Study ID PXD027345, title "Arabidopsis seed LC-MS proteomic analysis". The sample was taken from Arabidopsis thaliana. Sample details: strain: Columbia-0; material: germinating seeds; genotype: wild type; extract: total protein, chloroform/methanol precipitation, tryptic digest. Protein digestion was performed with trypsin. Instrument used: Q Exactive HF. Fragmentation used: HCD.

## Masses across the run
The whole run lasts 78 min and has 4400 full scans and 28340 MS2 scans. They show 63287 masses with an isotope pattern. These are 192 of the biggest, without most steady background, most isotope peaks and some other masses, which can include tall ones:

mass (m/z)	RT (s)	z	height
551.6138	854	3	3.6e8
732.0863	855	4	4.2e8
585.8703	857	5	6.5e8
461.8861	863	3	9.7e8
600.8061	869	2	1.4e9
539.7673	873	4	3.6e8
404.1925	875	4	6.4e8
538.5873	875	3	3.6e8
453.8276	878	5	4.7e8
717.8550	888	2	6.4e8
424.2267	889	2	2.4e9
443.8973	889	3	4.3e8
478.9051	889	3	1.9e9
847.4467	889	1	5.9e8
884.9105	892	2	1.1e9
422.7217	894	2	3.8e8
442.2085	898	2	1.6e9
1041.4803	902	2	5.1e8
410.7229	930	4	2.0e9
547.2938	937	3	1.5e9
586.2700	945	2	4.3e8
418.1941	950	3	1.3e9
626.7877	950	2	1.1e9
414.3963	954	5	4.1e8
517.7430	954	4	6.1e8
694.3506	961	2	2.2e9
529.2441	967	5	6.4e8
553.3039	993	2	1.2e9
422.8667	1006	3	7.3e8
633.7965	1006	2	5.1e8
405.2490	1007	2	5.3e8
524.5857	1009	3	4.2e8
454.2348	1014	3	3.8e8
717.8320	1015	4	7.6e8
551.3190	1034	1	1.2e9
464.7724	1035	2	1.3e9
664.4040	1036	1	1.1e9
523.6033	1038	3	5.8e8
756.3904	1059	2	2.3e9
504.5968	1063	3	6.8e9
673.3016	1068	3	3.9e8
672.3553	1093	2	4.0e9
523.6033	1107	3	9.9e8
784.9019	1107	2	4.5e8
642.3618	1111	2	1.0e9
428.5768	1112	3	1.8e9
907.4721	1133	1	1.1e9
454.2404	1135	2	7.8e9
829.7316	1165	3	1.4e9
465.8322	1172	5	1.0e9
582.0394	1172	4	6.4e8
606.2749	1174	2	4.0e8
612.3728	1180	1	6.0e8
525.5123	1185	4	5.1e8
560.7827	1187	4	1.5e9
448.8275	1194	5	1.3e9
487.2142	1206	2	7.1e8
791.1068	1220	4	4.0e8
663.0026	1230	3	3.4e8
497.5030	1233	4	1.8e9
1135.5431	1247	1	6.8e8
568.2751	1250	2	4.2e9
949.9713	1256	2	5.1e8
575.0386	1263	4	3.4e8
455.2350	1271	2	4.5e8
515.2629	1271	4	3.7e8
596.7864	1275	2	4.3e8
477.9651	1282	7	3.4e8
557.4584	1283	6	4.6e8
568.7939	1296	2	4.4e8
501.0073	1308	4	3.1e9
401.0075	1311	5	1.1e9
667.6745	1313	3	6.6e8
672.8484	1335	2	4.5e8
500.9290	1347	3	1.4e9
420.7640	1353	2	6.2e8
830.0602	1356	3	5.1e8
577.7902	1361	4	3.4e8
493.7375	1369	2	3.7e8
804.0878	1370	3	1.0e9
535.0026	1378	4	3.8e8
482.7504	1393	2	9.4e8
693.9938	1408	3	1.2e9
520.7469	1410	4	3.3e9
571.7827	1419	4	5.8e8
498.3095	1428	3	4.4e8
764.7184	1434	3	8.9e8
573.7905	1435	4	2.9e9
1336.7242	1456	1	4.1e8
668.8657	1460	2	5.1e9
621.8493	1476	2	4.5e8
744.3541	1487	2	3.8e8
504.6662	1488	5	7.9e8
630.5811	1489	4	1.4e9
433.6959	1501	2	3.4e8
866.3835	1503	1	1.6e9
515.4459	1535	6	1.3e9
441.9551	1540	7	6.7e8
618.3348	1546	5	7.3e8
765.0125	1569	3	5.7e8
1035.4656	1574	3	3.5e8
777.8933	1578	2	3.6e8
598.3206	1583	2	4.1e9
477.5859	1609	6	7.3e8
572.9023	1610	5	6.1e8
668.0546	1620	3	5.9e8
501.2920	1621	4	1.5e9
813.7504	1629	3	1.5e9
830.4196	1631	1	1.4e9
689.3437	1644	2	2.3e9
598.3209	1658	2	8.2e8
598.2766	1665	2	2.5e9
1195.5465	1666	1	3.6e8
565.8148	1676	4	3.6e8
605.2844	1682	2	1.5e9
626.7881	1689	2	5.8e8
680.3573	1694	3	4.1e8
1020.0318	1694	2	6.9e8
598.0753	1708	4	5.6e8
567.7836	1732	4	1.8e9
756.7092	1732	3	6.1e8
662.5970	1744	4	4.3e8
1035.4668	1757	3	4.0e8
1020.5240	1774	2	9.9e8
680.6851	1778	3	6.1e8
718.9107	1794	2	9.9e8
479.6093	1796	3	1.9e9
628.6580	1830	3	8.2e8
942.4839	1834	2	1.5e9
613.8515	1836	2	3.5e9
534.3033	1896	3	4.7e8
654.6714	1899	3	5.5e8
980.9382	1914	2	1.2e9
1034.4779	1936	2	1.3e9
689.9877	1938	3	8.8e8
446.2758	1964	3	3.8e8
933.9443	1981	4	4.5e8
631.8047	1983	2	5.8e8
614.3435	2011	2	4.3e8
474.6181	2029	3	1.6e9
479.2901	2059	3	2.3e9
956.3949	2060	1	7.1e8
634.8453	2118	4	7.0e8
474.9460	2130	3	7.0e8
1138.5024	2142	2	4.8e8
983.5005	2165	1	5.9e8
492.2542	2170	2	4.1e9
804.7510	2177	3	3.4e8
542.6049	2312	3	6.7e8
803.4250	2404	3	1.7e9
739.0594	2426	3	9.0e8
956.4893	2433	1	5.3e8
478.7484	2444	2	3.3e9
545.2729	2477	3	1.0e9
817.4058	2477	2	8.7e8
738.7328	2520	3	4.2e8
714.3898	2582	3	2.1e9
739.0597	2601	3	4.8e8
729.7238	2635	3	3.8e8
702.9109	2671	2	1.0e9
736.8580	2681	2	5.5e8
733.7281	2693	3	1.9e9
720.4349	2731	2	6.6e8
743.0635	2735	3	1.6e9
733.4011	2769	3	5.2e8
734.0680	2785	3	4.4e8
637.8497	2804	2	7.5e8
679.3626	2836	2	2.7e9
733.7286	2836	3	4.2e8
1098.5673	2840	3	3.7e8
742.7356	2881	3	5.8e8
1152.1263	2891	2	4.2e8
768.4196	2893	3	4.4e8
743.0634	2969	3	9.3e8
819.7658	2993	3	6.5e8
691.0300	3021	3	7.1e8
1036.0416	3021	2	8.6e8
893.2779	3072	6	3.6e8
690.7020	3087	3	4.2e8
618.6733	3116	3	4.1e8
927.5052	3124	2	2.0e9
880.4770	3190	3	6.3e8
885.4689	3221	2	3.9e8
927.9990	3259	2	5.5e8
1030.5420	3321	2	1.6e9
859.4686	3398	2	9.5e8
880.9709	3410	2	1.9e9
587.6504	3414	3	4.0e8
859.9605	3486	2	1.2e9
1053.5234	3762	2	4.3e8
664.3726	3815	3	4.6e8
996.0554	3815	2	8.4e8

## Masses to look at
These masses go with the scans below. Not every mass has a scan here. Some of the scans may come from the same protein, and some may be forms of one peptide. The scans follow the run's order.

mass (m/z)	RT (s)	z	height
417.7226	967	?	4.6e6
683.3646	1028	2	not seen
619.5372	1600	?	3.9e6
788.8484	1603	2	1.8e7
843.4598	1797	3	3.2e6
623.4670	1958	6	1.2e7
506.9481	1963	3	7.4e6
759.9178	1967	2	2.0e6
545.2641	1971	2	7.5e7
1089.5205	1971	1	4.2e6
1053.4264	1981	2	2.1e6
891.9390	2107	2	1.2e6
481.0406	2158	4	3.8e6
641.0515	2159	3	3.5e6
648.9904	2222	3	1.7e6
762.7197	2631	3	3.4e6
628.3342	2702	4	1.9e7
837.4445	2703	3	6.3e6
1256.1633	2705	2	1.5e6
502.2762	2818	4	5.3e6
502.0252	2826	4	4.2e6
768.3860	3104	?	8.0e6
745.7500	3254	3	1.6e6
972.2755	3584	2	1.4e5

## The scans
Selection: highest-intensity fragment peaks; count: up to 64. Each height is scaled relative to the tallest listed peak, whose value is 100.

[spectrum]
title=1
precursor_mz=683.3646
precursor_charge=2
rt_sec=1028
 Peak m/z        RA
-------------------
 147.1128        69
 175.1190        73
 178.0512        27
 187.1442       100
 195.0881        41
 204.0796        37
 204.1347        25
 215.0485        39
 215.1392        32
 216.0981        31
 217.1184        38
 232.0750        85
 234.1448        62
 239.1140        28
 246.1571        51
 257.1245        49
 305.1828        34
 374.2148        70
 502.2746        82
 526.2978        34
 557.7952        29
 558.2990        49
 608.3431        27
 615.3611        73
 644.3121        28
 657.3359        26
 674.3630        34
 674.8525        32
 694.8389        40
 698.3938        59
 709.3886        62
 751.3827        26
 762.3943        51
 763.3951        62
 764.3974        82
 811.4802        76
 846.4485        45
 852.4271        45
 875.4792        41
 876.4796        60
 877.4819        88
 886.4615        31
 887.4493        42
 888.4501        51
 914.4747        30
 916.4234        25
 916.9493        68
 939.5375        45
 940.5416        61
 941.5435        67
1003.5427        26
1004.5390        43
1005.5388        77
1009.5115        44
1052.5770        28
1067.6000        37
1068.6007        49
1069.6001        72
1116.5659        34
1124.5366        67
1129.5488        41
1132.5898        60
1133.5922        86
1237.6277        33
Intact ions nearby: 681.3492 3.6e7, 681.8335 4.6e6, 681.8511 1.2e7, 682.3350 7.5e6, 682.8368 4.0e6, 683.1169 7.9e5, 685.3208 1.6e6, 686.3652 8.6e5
Rank 1: KIDYHTGVFASK (confident)
Protein: Dihydrolipoyl dehydrogenase 2, chloroplastic (LPD2, F4JLP5) (or a close relative)
Peaks accounted for:
147.1128: y1
234.1448: y2
305.1828: y3
608.3431: y6
709.3886: y7
846.4485: y8
1009.5115: y9
1124.5366: y10
1237.6277: y11
657.3359: b5
914.4747: b8
1132.5898: b10
217.1184: y2-NH3
674.3630: precursor-H2O^2
674.8525: precursor-NH3^2
Apparently also in the isolation window: AC[+57.0215]QQLM[+15.9949]LQQAR, charge 2, m/z 681.84; its peaks: y1 175.1190, b2 232.0750, y2 246.1571, y3 374.2148, y4 502.2746, y5 615.3611, y6 762.3943, y7 875.4792, y8 1003.5427

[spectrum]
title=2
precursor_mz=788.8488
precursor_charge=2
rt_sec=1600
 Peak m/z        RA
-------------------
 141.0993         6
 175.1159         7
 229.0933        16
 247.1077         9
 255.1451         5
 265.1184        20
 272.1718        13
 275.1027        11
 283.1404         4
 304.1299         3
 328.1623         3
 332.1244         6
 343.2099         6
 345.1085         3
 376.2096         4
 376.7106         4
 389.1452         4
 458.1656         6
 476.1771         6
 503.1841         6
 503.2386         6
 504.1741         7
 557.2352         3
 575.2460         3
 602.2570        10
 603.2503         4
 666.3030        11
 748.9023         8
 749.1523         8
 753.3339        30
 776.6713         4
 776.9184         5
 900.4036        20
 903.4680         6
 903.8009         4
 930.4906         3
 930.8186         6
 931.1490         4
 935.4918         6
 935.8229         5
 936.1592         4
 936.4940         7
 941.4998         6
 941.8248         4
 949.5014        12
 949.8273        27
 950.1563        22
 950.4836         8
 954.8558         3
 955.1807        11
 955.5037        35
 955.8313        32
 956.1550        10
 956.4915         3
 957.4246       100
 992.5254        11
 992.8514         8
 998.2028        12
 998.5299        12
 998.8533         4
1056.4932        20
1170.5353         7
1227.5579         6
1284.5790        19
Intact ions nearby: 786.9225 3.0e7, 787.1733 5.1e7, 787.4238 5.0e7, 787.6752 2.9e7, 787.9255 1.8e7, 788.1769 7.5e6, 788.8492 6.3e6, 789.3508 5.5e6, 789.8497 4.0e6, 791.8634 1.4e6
Rank 1: EYGGNVGFSYC[+57.0215]APR (confident)
Protein: Defensin-like protein 193 (ATTI2, O22866)
Peaks accounted for:
272.1718: y2
343.2099: y3
503.2386: y4
666.3030: y5
753.3339: y6
900.4036: y7
957.4246: y8
1056.4932: y9
1170.5353: y10
1227.5579: y11
1284.5790: y12
255.1451: y2-NH3
275.1027: b2-H2O
332.1244: b3-H2O
389.1452: b4-H2O
503.1841: b5-H2O
504.1741: b5-NH3
602.2570: b6-H2O
265.1184: a2
229.0933: internal-GGN
328.1623: internal-GGNV

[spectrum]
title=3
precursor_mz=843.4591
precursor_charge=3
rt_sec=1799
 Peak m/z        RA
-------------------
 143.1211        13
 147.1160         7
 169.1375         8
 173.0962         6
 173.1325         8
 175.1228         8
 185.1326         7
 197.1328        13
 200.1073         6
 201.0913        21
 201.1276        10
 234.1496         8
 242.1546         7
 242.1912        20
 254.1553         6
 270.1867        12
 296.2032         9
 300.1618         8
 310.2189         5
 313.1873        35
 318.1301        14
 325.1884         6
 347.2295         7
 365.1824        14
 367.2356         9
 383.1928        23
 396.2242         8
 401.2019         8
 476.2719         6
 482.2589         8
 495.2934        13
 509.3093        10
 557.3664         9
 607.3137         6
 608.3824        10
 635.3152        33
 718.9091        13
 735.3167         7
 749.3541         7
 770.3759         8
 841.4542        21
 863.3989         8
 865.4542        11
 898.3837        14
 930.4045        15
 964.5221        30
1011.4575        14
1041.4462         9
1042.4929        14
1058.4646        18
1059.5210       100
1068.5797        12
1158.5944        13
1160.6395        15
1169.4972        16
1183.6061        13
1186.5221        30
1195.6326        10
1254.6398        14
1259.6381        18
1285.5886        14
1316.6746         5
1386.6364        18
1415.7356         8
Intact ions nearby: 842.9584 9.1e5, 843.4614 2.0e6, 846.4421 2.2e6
Rank 1: VSTLAAQHGVPVIADGGISNSGHIVK at M+1 (possible)
Protein: Inosine-5'-monophosphate dehydrogenase 2 (At1g16350, Q9SA34), if the peptide is right
Peaks accounted for:
841.4542: y8
1068.5797: y11
1183.6061: y12
1254.6398: y13
865.4542: b9
964.5221: b10
1160.6395: b12

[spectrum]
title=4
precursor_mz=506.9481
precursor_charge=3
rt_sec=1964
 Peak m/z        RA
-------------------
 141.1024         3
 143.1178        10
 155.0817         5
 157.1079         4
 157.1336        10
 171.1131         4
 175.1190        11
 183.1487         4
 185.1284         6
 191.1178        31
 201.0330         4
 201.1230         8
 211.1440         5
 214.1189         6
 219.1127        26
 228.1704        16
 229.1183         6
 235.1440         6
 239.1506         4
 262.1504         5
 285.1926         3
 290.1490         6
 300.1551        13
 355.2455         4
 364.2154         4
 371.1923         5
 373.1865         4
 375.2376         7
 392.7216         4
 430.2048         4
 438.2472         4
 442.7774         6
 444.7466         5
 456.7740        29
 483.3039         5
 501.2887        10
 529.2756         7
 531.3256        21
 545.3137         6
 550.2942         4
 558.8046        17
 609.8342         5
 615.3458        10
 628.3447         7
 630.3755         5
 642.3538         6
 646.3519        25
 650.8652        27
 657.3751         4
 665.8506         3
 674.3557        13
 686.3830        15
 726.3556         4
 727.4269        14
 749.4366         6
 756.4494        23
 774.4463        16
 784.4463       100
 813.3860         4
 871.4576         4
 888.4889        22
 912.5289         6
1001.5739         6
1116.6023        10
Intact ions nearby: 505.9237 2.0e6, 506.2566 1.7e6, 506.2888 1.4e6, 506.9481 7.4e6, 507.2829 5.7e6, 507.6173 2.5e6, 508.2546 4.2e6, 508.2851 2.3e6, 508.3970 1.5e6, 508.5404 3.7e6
Rank 1: FAALDLNKDGVLSR (confident)
Protein: hypothetical protein (At2g44310, A0A178VQV6)
Peaks accounted for:
175.1190: y1
262.1504: y2
375.2376: y3
531.3256: y5
646.3519: y6
774.4463: y7
888.4889: y8
444.7466: y8^2
1001.5739: y9
501.2887: y9^2
1116.6023: y10
558.8046: y10^2
615.3458: y11^2
650.8652: y12^2
686.3830: y13^2
219.1127: b2
290.1490: b3
157.1079: y1-H2O
628.3447: y6-H2O
871.4576: y8-NH3
550.2942: y10-NH3^2
642.3538: y12-NH3^2
191.1178: a2
157.1336: internal-AL-CO
185.1284: internal-AL
201.1230: internal-LS
229.1183: internal-LD
300.1551: internal-ALD
371.1923: internal-AALD

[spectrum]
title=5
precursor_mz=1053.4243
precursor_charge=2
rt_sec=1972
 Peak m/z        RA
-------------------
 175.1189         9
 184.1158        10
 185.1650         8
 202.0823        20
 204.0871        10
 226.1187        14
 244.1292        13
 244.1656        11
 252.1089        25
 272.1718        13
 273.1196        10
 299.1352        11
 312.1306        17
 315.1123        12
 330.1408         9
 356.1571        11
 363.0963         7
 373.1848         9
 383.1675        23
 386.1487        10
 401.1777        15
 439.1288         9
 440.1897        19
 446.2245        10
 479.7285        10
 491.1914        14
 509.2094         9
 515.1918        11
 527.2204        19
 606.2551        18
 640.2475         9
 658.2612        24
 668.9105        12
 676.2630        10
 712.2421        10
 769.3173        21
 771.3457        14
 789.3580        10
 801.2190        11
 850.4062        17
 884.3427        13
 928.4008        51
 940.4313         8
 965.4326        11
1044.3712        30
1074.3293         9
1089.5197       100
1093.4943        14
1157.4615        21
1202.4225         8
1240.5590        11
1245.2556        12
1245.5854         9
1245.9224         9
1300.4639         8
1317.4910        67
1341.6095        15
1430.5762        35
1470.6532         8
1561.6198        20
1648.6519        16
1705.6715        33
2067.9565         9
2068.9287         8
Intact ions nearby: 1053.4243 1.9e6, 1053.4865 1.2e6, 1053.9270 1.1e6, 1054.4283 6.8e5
Rank 1: SGGAGAGSMIC[+57.0215]LC[+57.0215]DYC[+57.0215]SDKP (confident)
Protein: Defensin-like protein 193 (ATTI2, O22866)
Peaks accounted for:
244.1656: y2
446.2245: y4
606.2551: y5
769.3173: y6
884.3427: y7
1044.3712: y8
1157.4615: y9
1317.4910: y10
1430.5762: y11
1561.6198: y12
1648.6519: y13
1705.6715: y14
202.0823: b3
273.1196: b4
330.1408: b5
401.1777: b6
789.3580: b10
1300.4639: y10-NH3
312.1306: b5-H2O
383.1675: b6-H2O
440.1897: b7-H2O
527.2204: b8-H2O
658.2612: b9-H2O
771.3457: b10-H2O
373.1848: a6
244.1292: internal-DK
363.0963: internal-C[+57.0215]SD
439.1288: internal-C[+57.0215]DY
491.1914: internal-C[+57.0215]SDK

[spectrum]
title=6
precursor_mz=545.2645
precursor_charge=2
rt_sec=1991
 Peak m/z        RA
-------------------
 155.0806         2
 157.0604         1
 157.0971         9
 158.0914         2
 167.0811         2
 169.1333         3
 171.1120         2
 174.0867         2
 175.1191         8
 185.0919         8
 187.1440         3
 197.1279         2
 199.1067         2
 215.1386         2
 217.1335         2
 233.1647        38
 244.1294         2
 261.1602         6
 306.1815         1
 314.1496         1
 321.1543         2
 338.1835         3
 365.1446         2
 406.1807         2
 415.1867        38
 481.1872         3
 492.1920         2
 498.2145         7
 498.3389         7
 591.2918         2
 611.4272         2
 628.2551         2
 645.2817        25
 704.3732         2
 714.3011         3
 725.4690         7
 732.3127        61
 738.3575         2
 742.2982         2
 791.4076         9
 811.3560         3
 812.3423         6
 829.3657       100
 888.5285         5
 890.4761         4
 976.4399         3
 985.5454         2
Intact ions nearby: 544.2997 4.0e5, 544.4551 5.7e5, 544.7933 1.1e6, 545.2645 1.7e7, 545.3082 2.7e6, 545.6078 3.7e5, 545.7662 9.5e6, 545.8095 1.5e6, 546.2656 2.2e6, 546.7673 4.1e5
Rank 1: IFPSFC[+57.0215]YR (confident)
Protein: Defensin-like protein 193 (ATTI2, O22866)
Peaks accounted for:
175.1191: y1
338.1835: y2
498.2145: y3
645.2817: y4
732.3127: y5
829.3657: y6
415.1867: y6^2
976.4399: y7
261.1602: b2
158.0914: y1-NH3
321.1543: y2-NH3
481.1872: y3-NH3
628.2551: y4-NH3
714.3011: y5-H2O
811.3560: y6-H2O
812.3423: y6-NH3
406.1807: y6-H2O^2
233.1647: a2
157.0971: internal-PS-CO
167.0811: internal-PS-H2O
185.0919: internal-PS
492.1920: internal-PSFC[+57.0215]

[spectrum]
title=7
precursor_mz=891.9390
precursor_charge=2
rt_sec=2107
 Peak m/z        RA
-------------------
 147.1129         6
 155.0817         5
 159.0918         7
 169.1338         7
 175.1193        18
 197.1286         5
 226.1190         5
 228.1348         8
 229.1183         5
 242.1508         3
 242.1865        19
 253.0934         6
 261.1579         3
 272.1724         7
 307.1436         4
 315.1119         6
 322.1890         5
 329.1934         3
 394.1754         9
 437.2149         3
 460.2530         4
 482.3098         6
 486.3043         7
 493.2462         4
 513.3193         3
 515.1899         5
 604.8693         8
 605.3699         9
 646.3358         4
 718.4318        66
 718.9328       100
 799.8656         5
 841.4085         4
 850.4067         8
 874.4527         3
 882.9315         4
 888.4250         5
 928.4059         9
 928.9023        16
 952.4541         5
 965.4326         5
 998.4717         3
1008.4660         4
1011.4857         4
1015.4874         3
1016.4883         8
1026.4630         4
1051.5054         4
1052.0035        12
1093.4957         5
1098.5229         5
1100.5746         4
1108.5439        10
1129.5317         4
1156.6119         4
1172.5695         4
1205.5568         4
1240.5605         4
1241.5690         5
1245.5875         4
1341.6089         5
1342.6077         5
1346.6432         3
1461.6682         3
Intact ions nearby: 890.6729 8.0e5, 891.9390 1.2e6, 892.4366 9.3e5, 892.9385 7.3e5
Rank 1: ALHDTFSSFGNIVSC[+57.0215]K (probable)
Protein: Polyadenylate-binding protein 2 (PAB2, P42731)
Peaks accounted for:
147.1129: y1
307.1436: y2
394.1754: y3
493.2462: y4
1011.4857: y9
1098.5229: y10
1245.5875: y11
1346.6432: y12
1461.6682: y13
799.8656: y14^2
322.1890: b3
437.2149: b4
882.9315: precursor-H2O^2

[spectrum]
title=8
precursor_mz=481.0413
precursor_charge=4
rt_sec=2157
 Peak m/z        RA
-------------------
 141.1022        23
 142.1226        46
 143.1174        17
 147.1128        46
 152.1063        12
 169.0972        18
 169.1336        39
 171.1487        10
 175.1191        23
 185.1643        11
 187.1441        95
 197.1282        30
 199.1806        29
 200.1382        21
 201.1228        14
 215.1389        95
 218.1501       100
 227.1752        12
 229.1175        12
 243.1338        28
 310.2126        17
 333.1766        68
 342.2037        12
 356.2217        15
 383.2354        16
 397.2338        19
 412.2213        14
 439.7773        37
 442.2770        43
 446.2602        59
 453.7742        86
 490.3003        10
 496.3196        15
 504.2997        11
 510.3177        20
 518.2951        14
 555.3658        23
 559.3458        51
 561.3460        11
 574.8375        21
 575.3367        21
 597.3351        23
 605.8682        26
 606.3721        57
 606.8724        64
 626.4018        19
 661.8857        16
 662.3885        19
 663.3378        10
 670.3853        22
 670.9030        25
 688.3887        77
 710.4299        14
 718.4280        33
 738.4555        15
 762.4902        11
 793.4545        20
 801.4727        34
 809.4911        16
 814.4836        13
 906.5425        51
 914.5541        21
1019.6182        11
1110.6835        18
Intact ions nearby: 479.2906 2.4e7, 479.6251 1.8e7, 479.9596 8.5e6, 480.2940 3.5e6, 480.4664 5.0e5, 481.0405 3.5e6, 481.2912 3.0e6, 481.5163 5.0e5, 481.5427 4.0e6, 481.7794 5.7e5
Rank 1: ITPAKDGKPVLIELIDAK (confident)
Protein: Dihydrolipoyl dehydrogenase 2, chloroplastic (LPD2, F4JLP5)
Peaks accounted for:
147.1128: y1
218.1501: y2
333.1766: y3
446.2602: y4
559.3458: y5
688.3887: y6
801.4727: y7
914.5541: y8
1110.6835: y10
215.1389: b2
383.2354: b4
504.2997: b10^2
738.4555: b14^2
200.1382: y2-H2O
201.1228: y2-NH3
670.3853: y6-H2O
197.1282: b2-H2O
793.4545: b8-H2O
397.2338: b8-H2O^2
187.1441: a2
141.1022: internal-PA-CO
169.0972: internal-PA
199.1806: internal-LI-CO
227.1752: internal-LI
229.1175: internal-ID
243.1338: internal-IE
310.2126: internal-PVL
342.2037: internal-LID
412.2213: internal-PAKD
597.3351: internal-PAKDGK

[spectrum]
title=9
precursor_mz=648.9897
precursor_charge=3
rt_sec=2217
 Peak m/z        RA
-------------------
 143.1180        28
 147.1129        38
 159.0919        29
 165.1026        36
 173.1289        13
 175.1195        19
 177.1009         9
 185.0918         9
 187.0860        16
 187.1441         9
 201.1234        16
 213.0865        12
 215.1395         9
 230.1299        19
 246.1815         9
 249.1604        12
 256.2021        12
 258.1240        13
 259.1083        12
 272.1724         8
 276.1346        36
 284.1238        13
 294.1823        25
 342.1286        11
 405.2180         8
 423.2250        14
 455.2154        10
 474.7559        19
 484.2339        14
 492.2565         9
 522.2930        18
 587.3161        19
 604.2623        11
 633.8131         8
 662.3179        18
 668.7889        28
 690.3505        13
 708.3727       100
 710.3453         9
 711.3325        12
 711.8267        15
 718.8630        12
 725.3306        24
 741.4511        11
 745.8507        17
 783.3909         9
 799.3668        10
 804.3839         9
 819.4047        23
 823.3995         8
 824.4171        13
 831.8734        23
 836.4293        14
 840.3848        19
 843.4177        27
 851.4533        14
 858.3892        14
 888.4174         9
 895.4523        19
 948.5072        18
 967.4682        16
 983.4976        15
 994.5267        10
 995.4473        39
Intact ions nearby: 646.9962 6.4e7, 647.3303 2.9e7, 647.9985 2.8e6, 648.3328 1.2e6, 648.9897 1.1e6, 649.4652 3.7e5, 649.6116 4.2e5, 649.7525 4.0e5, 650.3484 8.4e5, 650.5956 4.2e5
Rank 1: AWWEREHPDELFTVK at M+2 (confident)
Protein: ATP-dependent 6-phosphofructokinase 2 (PFK2, Q9FIK0)
Peaks accounted for:
147.1129: y1
246.1815: y2
851.4533: y7
948.5072: y8
474.7559: y8^2
843.4177: y13^2
258.1240: b2
858.3892: b6
995.4473: b7
604.2623: b9^2
668.7889: b10^2
725.3306: b11^2
711.3325: b5-H2O
840.3848: b6-H2O
230.1299: a2
342.1286: internal-PDE
455.2154: internal-PDEL
159.0919: immonium W

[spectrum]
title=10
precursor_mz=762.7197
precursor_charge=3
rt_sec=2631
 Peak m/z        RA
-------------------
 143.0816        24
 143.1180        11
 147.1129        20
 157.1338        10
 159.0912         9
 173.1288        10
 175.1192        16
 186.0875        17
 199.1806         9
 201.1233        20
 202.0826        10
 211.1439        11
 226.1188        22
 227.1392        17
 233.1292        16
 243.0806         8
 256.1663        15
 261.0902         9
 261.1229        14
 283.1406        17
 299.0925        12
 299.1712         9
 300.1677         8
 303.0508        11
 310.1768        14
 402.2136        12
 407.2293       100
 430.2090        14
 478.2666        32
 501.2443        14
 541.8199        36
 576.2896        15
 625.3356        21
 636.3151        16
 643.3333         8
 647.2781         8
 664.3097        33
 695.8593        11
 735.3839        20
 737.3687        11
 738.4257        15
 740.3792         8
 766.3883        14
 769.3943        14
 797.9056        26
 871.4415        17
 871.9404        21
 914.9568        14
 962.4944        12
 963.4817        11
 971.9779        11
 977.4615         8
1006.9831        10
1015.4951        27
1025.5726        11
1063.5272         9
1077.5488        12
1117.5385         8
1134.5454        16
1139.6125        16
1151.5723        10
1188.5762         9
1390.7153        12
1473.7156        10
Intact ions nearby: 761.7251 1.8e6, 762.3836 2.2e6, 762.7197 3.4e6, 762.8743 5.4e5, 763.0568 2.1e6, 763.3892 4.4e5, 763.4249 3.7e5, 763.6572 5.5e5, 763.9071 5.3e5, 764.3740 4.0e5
Rank 1: AALSNSFGFGGHNSSIIFAPYK at M+1 (confident)
Protein: 3-oxoacyl-[acyl-carrier-protein] synthase II, chloroplastic (KAS2, Q9C9P4)
Peaks accounted for:
147.1129: y1
310.1768: y2
407.2293: y3
478.2666: y4
625.3356: y5
738.4257: y6
1025.5726: y9
1139.6125: y10
1390.7153: y13
695.8593: y13^2
769.3943: y14^2
797.9056: y15^2
871.4415: y16^2
914.9568: y17^2
971.9779: y18^2
1015.4951: y19^2
143.0816: b2
256.1663: b3
1006.9831: y19-NH3^2
1063.5272: y20-NH3^2
173.1288: internal-LS-CO
201.1233: internal-LS
202.0826: internal-SN
233.1292: internal-PY-CO
261.1229: internal-PY
871.9404: y16^2 isotope

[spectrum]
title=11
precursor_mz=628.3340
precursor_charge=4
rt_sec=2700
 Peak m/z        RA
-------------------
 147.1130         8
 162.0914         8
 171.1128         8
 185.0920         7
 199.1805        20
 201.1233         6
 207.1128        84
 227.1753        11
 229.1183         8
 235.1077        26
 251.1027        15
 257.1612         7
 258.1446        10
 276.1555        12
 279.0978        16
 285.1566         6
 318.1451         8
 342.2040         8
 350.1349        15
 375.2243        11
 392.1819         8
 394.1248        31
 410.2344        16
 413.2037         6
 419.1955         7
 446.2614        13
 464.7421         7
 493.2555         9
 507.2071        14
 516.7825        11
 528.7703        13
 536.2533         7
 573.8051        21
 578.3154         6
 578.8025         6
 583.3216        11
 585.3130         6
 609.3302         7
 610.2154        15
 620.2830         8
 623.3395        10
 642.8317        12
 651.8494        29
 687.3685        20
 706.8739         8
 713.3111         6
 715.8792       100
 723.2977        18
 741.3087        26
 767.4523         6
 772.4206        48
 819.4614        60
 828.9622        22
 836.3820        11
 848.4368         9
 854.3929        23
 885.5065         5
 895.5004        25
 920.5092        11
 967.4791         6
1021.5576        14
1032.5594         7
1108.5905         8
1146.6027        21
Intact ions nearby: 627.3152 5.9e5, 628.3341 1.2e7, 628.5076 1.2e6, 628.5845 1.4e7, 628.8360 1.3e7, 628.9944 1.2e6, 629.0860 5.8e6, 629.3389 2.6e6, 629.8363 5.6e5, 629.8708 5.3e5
Rank 1: SFDYDLIIIGAGVGGHGAALHAVEK (confident)
Protein: Dihydrolipoyl dehydrogenase 2, chloroplastic (LPD2, F4JLP5) (or a close relative)
Peaks accounted for:
147.1130: y1
276.1555: y2
375.2243: y3
446.2614: y4
583.3216: y5
895.5004: y9
1032.5594: y10
516.7825: y10^2
1146.6027: y12
573.8051: y12^2
623.3395: y13^2
651.8494: y14^2
687.3685: y15^2
715.8792: y16^2
772.4206: y17^2
828.9622: y18^2
885.5065: y19^2
235.1077: b2
350.1349: b3
741.3087: b6
854.3929: b7
967.4791: b8
258.1446: y2-H2O
706.8739: y16-H2O^2
610.2154: b5-H2O
723.2977: b6-H2O
836.3820: b7-H2O
207.1128: a2
713.3111: a6
171.1128: internal-IG
199.1805: internal-LI-CO
201.1233: internal-DL-CO
227.1753: internal-LI
229.1183: internal-DL
251.1027: internal-DY-CO
279.0978: internal-DY
285.1566: internal-GAGV
342.2040: internal-DLI
392.1819: internal-YDL
394.1248: internal-DYD
507.2071: internal-DYDL
Apparently also in the isolation window: FSTTPLSDIFK, charge 2, m/z 628.33; its peaks: y7 819.4614, y8 920.5092, y9 1021.5576, y10 1108.5905

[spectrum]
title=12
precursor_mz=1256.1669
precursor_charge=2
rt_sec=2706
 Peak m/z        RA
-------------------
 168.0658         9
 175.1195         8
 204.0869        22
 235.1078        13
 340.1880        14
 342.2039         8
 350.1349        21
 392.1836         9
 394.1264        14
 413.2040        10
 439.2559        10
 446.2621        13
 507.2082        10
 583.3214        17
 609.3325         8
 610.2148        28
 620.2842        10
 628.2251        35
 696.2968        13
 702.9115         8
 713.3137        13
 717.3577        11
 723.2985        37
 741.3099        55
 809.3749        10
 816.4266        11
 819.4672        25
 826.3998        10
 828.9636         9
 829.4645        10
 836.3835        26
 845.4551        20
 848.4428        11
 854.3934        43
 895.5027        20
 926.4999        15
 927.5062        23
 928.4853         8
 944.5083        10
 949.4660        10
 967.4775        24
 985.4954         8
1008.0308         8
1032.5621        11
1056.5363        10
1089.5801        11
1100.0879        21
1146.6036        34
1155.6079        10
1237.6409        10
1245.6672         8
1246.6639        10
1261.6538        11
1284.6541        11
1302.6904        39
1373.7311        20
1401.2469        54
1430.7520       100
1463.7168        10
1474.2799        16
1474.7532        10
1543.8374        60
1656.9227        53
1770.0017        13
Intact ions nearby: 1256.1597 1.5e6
Rank 1: SFDYDLIIIGAGVGGHGAALHAVEK at M+1 (confident)
Protein: Dihydrolipoyl dehydrogenase 2, chloroplastic (LPD2, F4JLP5) (or a close relative)
Peaks accounted for:
446.2621: y4
583.3214: y5
895.5027: y9
1032.5621: y10
1089.5801: y11
1146.6036: y12
1245.6672: y13
1302.6904: y14
1373.7311: y15
1430.7520: y16
1543.8374: y17
1656.9227: y18
828.9636: y18^2
1770.0017: y19
235.1078: b2
350.1349: b3
628.2251: b5
741.3099: b6
854.3934: b7
967.4775: b8
610.2148: b5-H2O
723.2985: b6-H2O
836.3835: b7-H2O
949.4660: b8-H2O
713.3137: a6
826.3998: a7
342.2039: internal-DLI
392.1836: internal-YDL
394.1264: internal-DYD
507.2082: internal-DYDL
829.4645: y18^2 isotope
1246.6639: y13 isotope

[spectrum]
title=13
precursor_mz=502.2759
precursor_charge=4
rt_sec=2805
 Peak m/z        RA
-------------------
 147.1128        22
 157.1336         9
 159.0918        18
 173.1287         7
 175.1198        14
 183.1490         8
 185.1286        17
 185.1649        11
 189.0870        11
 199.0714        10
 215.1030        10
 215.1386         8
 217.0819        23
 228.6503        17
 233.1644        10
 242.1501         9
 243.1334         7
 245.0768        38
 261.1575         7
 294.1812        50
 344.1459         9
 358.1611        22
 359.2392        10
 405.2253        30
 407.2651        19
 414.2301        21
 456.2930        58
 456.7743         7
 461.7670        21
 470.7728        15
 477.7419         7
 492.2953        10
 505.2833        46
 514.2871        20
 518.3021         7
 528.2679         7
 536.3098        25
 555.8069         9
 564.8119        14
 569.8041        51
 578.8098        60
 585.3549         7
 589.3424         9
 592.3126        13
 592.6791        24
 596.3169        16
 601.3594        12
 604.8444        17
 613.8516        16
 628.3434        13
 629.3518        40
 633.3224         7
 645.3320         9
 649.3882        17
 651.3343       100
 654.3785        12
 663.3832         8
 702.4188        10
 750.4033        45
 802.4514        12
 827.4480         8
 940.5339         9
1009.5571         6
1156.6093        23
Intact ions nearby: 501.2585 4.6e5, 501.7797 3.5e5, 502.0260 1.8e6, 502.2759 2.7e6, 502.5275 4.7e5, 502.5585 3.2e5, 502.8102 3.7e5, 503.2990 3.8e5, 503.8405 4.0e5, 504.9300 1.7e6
Rank 1: LAVHAHPTLSEVVDELFK at M+1 (confident)
Protein: Dihydrolipoyl dehydrogenase 2, chloroplastic (LPD2, F4JLP5)
Peaks accounted for:
147.1128: y1
294.1812: y2
407.2651: y3
536.3098: y4
651.3343: y5
750.4033: y6
185.1286: b2
492.2953: b5
629.3518: b6
827.4480: b8
414.2301: b8^2
940.5339: b9
470.7728: b9^2
514.2871: b10^2
1156.6093: b11
578.8098: b11^2
628.3434: b12^2
518.3021: y4-H2O
633.3224: y5-H2O
405.2253: b8-H2O^2
461.7670: b9-H2O^2
1009.5571: b10-H2O
505.2833: b10-H2O^2
569.8041: b11-H2O^2
157.1336: a2
601.3594: a6
189.0870: internal-SE-CO
199.0714: internal-SE-H2O
215.1030: internal-VD
215.1386: internal-TL
217.0819: internal-SE
233.1644: internal-LF-CO
243.1334: internal-EL
245.0768: internal-DE
261.1575: internal-LF
344.1459: internal-VDE
358.1611: internal-DEL
528.2679: internal-PTLSE

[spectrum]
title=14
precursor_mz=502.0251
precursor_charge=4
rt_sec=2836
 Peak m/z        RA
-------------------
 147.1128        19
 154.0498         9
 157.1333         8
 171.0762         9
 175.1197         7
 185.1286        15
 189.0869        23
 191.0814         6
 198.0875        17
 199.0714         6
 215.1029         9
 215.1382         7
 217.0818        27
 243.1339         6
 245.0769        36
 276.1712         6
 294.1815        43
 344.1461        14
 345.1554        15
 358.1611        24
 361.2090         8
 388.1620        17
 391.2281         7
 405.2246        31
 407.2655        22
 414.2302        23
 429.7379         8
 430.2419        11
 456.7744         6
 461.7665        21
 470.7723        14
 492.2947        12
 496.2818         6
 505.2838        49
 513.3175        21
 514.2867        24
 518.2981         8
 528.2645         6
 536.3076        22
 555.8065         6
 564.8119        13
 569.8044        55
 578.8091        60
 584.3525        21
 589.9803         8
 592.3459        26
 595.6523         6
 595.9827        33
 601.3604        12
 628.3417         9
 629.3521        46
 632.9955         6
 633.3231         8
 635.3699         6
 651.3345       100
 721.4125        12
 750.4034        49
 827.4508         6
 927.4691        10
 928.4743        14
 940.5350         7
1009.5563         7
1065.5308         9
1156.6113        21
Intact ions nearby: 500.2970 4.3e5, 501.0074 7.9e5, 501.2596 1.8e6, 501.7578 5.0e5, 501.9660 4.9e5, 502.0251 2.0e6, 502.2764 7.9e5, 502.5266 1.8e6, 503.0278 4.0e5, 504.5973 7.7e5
Rank 1: LAVHAHPTLSEVVDELFK (confident)
Protein: Dihydrolipoyl dehydrogenase 2, chloroplastic (LPD2, F4JLP5)
Peaks accounted for:
147.1128: y1
294.1815: y2
407.2655: y3
536.3076: y4
651.3345: y5
750.4034: y6
185.1286: b2
492.2947: b5
629.3521: b6
827.4508: b8
414.2302: b8^2
940.5350: b9
470.7723: b9^2
514.2867: b10^2
1156.6113: b11
578.8091: b11^2
628.3417: b12^2
276.1712: y2-H2O
518.2981: y4-H2O
633.3231: y5-H2O
405.2246: b8-H2O^2
461.7665: b9-H2O^2
1009.5563: b10-H2O
505.2838: b10-H2O^2
569.8044: b11-H2O^2
157.1333: a2
601.3604: a6
189.0869: internal-SE-CO
199.0714: internal-SE-H2O
215.1029: internal-VD
215.1382: internal-TL
217.0818: internal-SE
243.1339: internal-EL
245.0769: internal-DE
344.1461: internal-VDE
358.1611: internal-DEL
528.2645: internal-PTLSE

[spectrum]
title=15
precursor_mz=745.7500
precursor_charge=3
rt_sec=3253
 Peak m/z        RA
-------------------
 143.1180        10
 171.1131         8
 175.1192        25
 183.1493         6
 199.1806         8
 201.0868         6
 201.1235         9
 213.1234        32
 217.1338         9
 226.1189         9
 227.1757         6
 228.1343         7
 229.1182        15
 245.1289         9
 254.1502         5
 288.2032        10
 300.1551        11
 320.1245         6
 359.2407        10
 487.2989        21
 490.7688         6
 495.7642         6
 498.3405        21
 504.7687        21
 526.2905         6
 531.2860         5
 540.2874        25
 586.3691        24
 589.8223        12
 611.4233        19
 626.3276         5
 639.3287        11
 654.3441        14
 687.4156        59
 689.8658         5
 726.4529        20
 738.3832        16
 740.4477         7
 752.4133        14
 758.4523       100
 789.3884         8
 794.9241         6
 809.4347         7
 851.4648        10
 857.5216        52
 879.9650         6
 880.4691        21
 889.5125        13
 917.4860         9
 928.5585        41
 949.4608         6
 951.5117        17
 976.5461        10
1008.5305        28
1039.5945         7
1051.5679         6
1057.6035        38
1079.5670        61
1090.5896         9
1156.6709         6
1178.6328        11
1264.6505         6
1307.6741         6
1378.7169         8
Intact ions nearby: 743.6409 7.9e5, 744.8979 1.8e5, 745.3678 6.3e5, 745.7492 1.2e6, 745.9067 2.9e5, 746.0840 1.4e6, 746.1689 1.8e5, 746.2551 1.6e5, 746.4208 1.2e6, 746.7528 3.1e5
Rank 1: SMIGHLLGAAGAVEAVATVQAIR (confident)
Protein: 3-oxoacyl-[acyl-carrier-protein] synthase II, chloroplastic (KAS2, Q9C9P4)
Peaks accounted for:
175.1192: y1
288.2032: y2
359.2407: y3
487.2989: y4
586.3691: y5
687.4156: y6
758.4523: y7
857.5216: y8
928.5585: y9
1057.6035: y10
1156.6709: y11
639.3287: b6
752.4133: b7
809.4347: b8
880.4691: b9
951.5117: b10
1008.5305: b11
504.7687: b11^2
1079.5670: b12
540.2874: b12^2
1178.6328: b13
589.8223: b13^2
1307.6741: b14
654.3441: b14^2
1378.7169: b15
689.8658: b15^2
740.4477: y7-H2O
1039.5945: y10-H2O
495.7642: b11-H2O^2
531.2860: b12-H2O^2
1051.5679: a12
143.1180: internal-IG-CO
171.1131: internal-IG
199.1806: internal-LL-CO
201.0868: internal-EA
201.1235: internal-TV
227.1757: internal-LL
228.1343: internal-VQ
229.1182: internal-VE
300.1551: internal-AVE

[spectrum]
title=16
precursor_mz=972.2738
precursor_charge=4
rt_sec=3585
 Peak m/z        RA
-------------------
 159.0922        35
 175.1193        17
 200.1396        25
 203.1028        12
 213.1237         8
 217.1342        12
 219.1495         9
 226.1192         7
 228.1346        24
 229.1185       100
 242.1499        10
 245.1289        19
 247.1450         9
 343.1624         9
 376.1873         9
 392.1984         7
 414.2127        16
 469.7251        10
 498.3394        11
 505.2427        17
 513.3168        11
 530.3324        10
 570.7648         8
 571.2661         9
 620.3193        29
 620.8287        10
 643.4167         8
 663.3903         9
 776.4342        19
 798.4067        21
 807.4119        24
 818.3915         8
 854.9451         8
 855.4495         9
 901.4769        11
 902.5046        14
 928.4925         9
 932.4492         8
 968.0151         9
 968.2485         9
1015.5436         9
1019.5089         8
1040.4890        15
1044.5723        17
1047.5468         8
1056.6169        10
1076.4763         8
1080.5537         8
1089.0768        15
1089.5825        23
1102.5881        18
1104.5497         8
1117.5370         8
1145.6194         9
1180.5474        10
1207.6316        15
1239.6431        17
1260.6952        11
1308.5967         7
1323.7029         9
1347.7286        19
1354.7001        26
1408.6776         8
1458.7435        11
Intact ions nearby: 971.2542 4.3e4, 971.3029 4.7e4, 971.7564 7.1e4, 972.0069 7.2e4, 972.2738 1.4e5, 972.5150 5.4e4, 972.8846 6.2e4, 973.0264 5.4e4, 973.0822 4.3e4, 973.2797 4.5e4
Rank 1: MIYRPDNGEILGVHIFGLHAADLIHEASNAIALGTR at M+1 (probable)
Protein: Dihydrolipoyl dehydrogenase 2, chloroplastic (LPD2, F4JLP5) (or a close relative)
Peaks accounted for:
175.1193: y1
902.5046: y9
1102.5881: y11
1239.6431: y12
620.3193: y12^2
1015.5436: y20^2
1089.0768: y21^2
1145.6194: y22^2
245.1289: b2
1076.4763: b9
1458.7435: b13
798.4067: b14^2
854.9451: b15^2
807.4119: b22^3
1323.7029: b24^2
1080.5537: y21-NH3^2
217.1342: a2
242.1499: internal-ALG
855.4495: b15^2 isotope
1089.5825: y21^2 isotope

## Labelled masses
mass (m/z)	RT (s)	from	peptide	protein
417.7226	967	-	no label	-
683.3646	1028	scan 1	KIDYHTGVFASK	LPD2 (or a close relative)
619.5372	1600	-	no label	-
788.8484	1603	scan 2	EYGGNVGFSYC[+57.0215]APR	ATTI2
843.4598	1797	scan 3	VSTLAAQHGVPVIADGGISNSGHIVK at M+1 (only a guess)	At1g16350, if the peptide is right
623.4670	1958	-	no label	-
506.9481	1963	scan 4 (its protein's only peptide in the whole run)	FAALDLNKDGVLSR	hypothetical protein (A0A178VQV6) (rests on one peptide)
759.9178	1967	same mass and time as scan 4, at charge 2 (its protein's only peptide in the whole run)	FAALDLNKDGVLSR	hypothetical protein (A0A178VQV6) (rests on one peptide)
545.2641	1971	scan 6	IFPSFC[+57.0215]YR	ATTI2
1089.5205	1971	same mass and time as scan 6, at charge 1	IFPSFC[+57.0215]YR	ATTI2
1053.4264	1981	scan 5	SGGAGAGSMIC[+57.0215]LC[+57.0215]DYC[+57.0215]SDKP	ATTI2
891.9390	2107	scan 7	ALHDTFSSFGNIVSC[+57.0215]K	PAB2
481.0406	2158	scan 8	ITPAKDGKPVLIELIDAK	LPD2
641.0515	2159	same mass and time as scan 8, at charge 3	ITPAKDGKPVLIELIDAK	LPD2
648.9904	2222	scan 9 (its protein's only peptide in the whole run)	AWWEREHPDELFTVK at M+2	PFK2 (rests on one peptide)
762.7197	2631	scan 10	AALSNSFGFGGHNSSIIFAPYK at M+1	KAS2
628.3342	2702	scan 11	SFDYDLIIIGAGVGGHGAALHAVEK	LPD2 (or a close relative)
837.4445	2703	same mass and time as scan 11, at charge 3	SFDYDLIIIGAGVGGHGAALHAVEK	LPD2 (or a close relative)
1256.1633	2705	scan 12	SFDYDLIIIGAGVGGHGAALHAVEK at M+1	LPD2 (or a close relative)
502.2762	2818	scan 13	LAVHAHPTLSEVVDELFK at M+1	LPD2
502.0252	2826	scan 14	LAVHAHPTLSEVVDELFK	LPD2
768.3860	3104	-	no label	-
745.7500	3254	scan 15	SMIGHLLGAAGAVEAVATVQAIR	KAS2
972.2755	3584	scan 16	MIYRPDNGEILGVHIFGLHAADLIHEASNAIALGTR at M+1	LPD2 (or a close relative)

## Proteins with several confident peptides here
- Scans 1, 8, 11, 12, 13, 14 and 16: 5 peptides of Dihydrolipoyl dehydrogenase 2, chloroplastic (LPD2, F4JLP5). These scans cover residues 82-106, 307-336, 490-525 and 531-548 of its 567 residues. 3 of the peptides could also come from a close relative.
- Scans 2, 5 and 6: 3 peptides of Defensin-like protein 193 (ATTI2, O22866). These scans cover residues 35-56 and 71-90 of its 90 residues.
- Scans 10 and 15: 2 peptides of 3-oxoacyl-[acyl-carrier-protein] synthase II, chloroplastic (KAS2, Q9C9P4). These scans cover residues 464-486 and 520-541 of its 541 residues.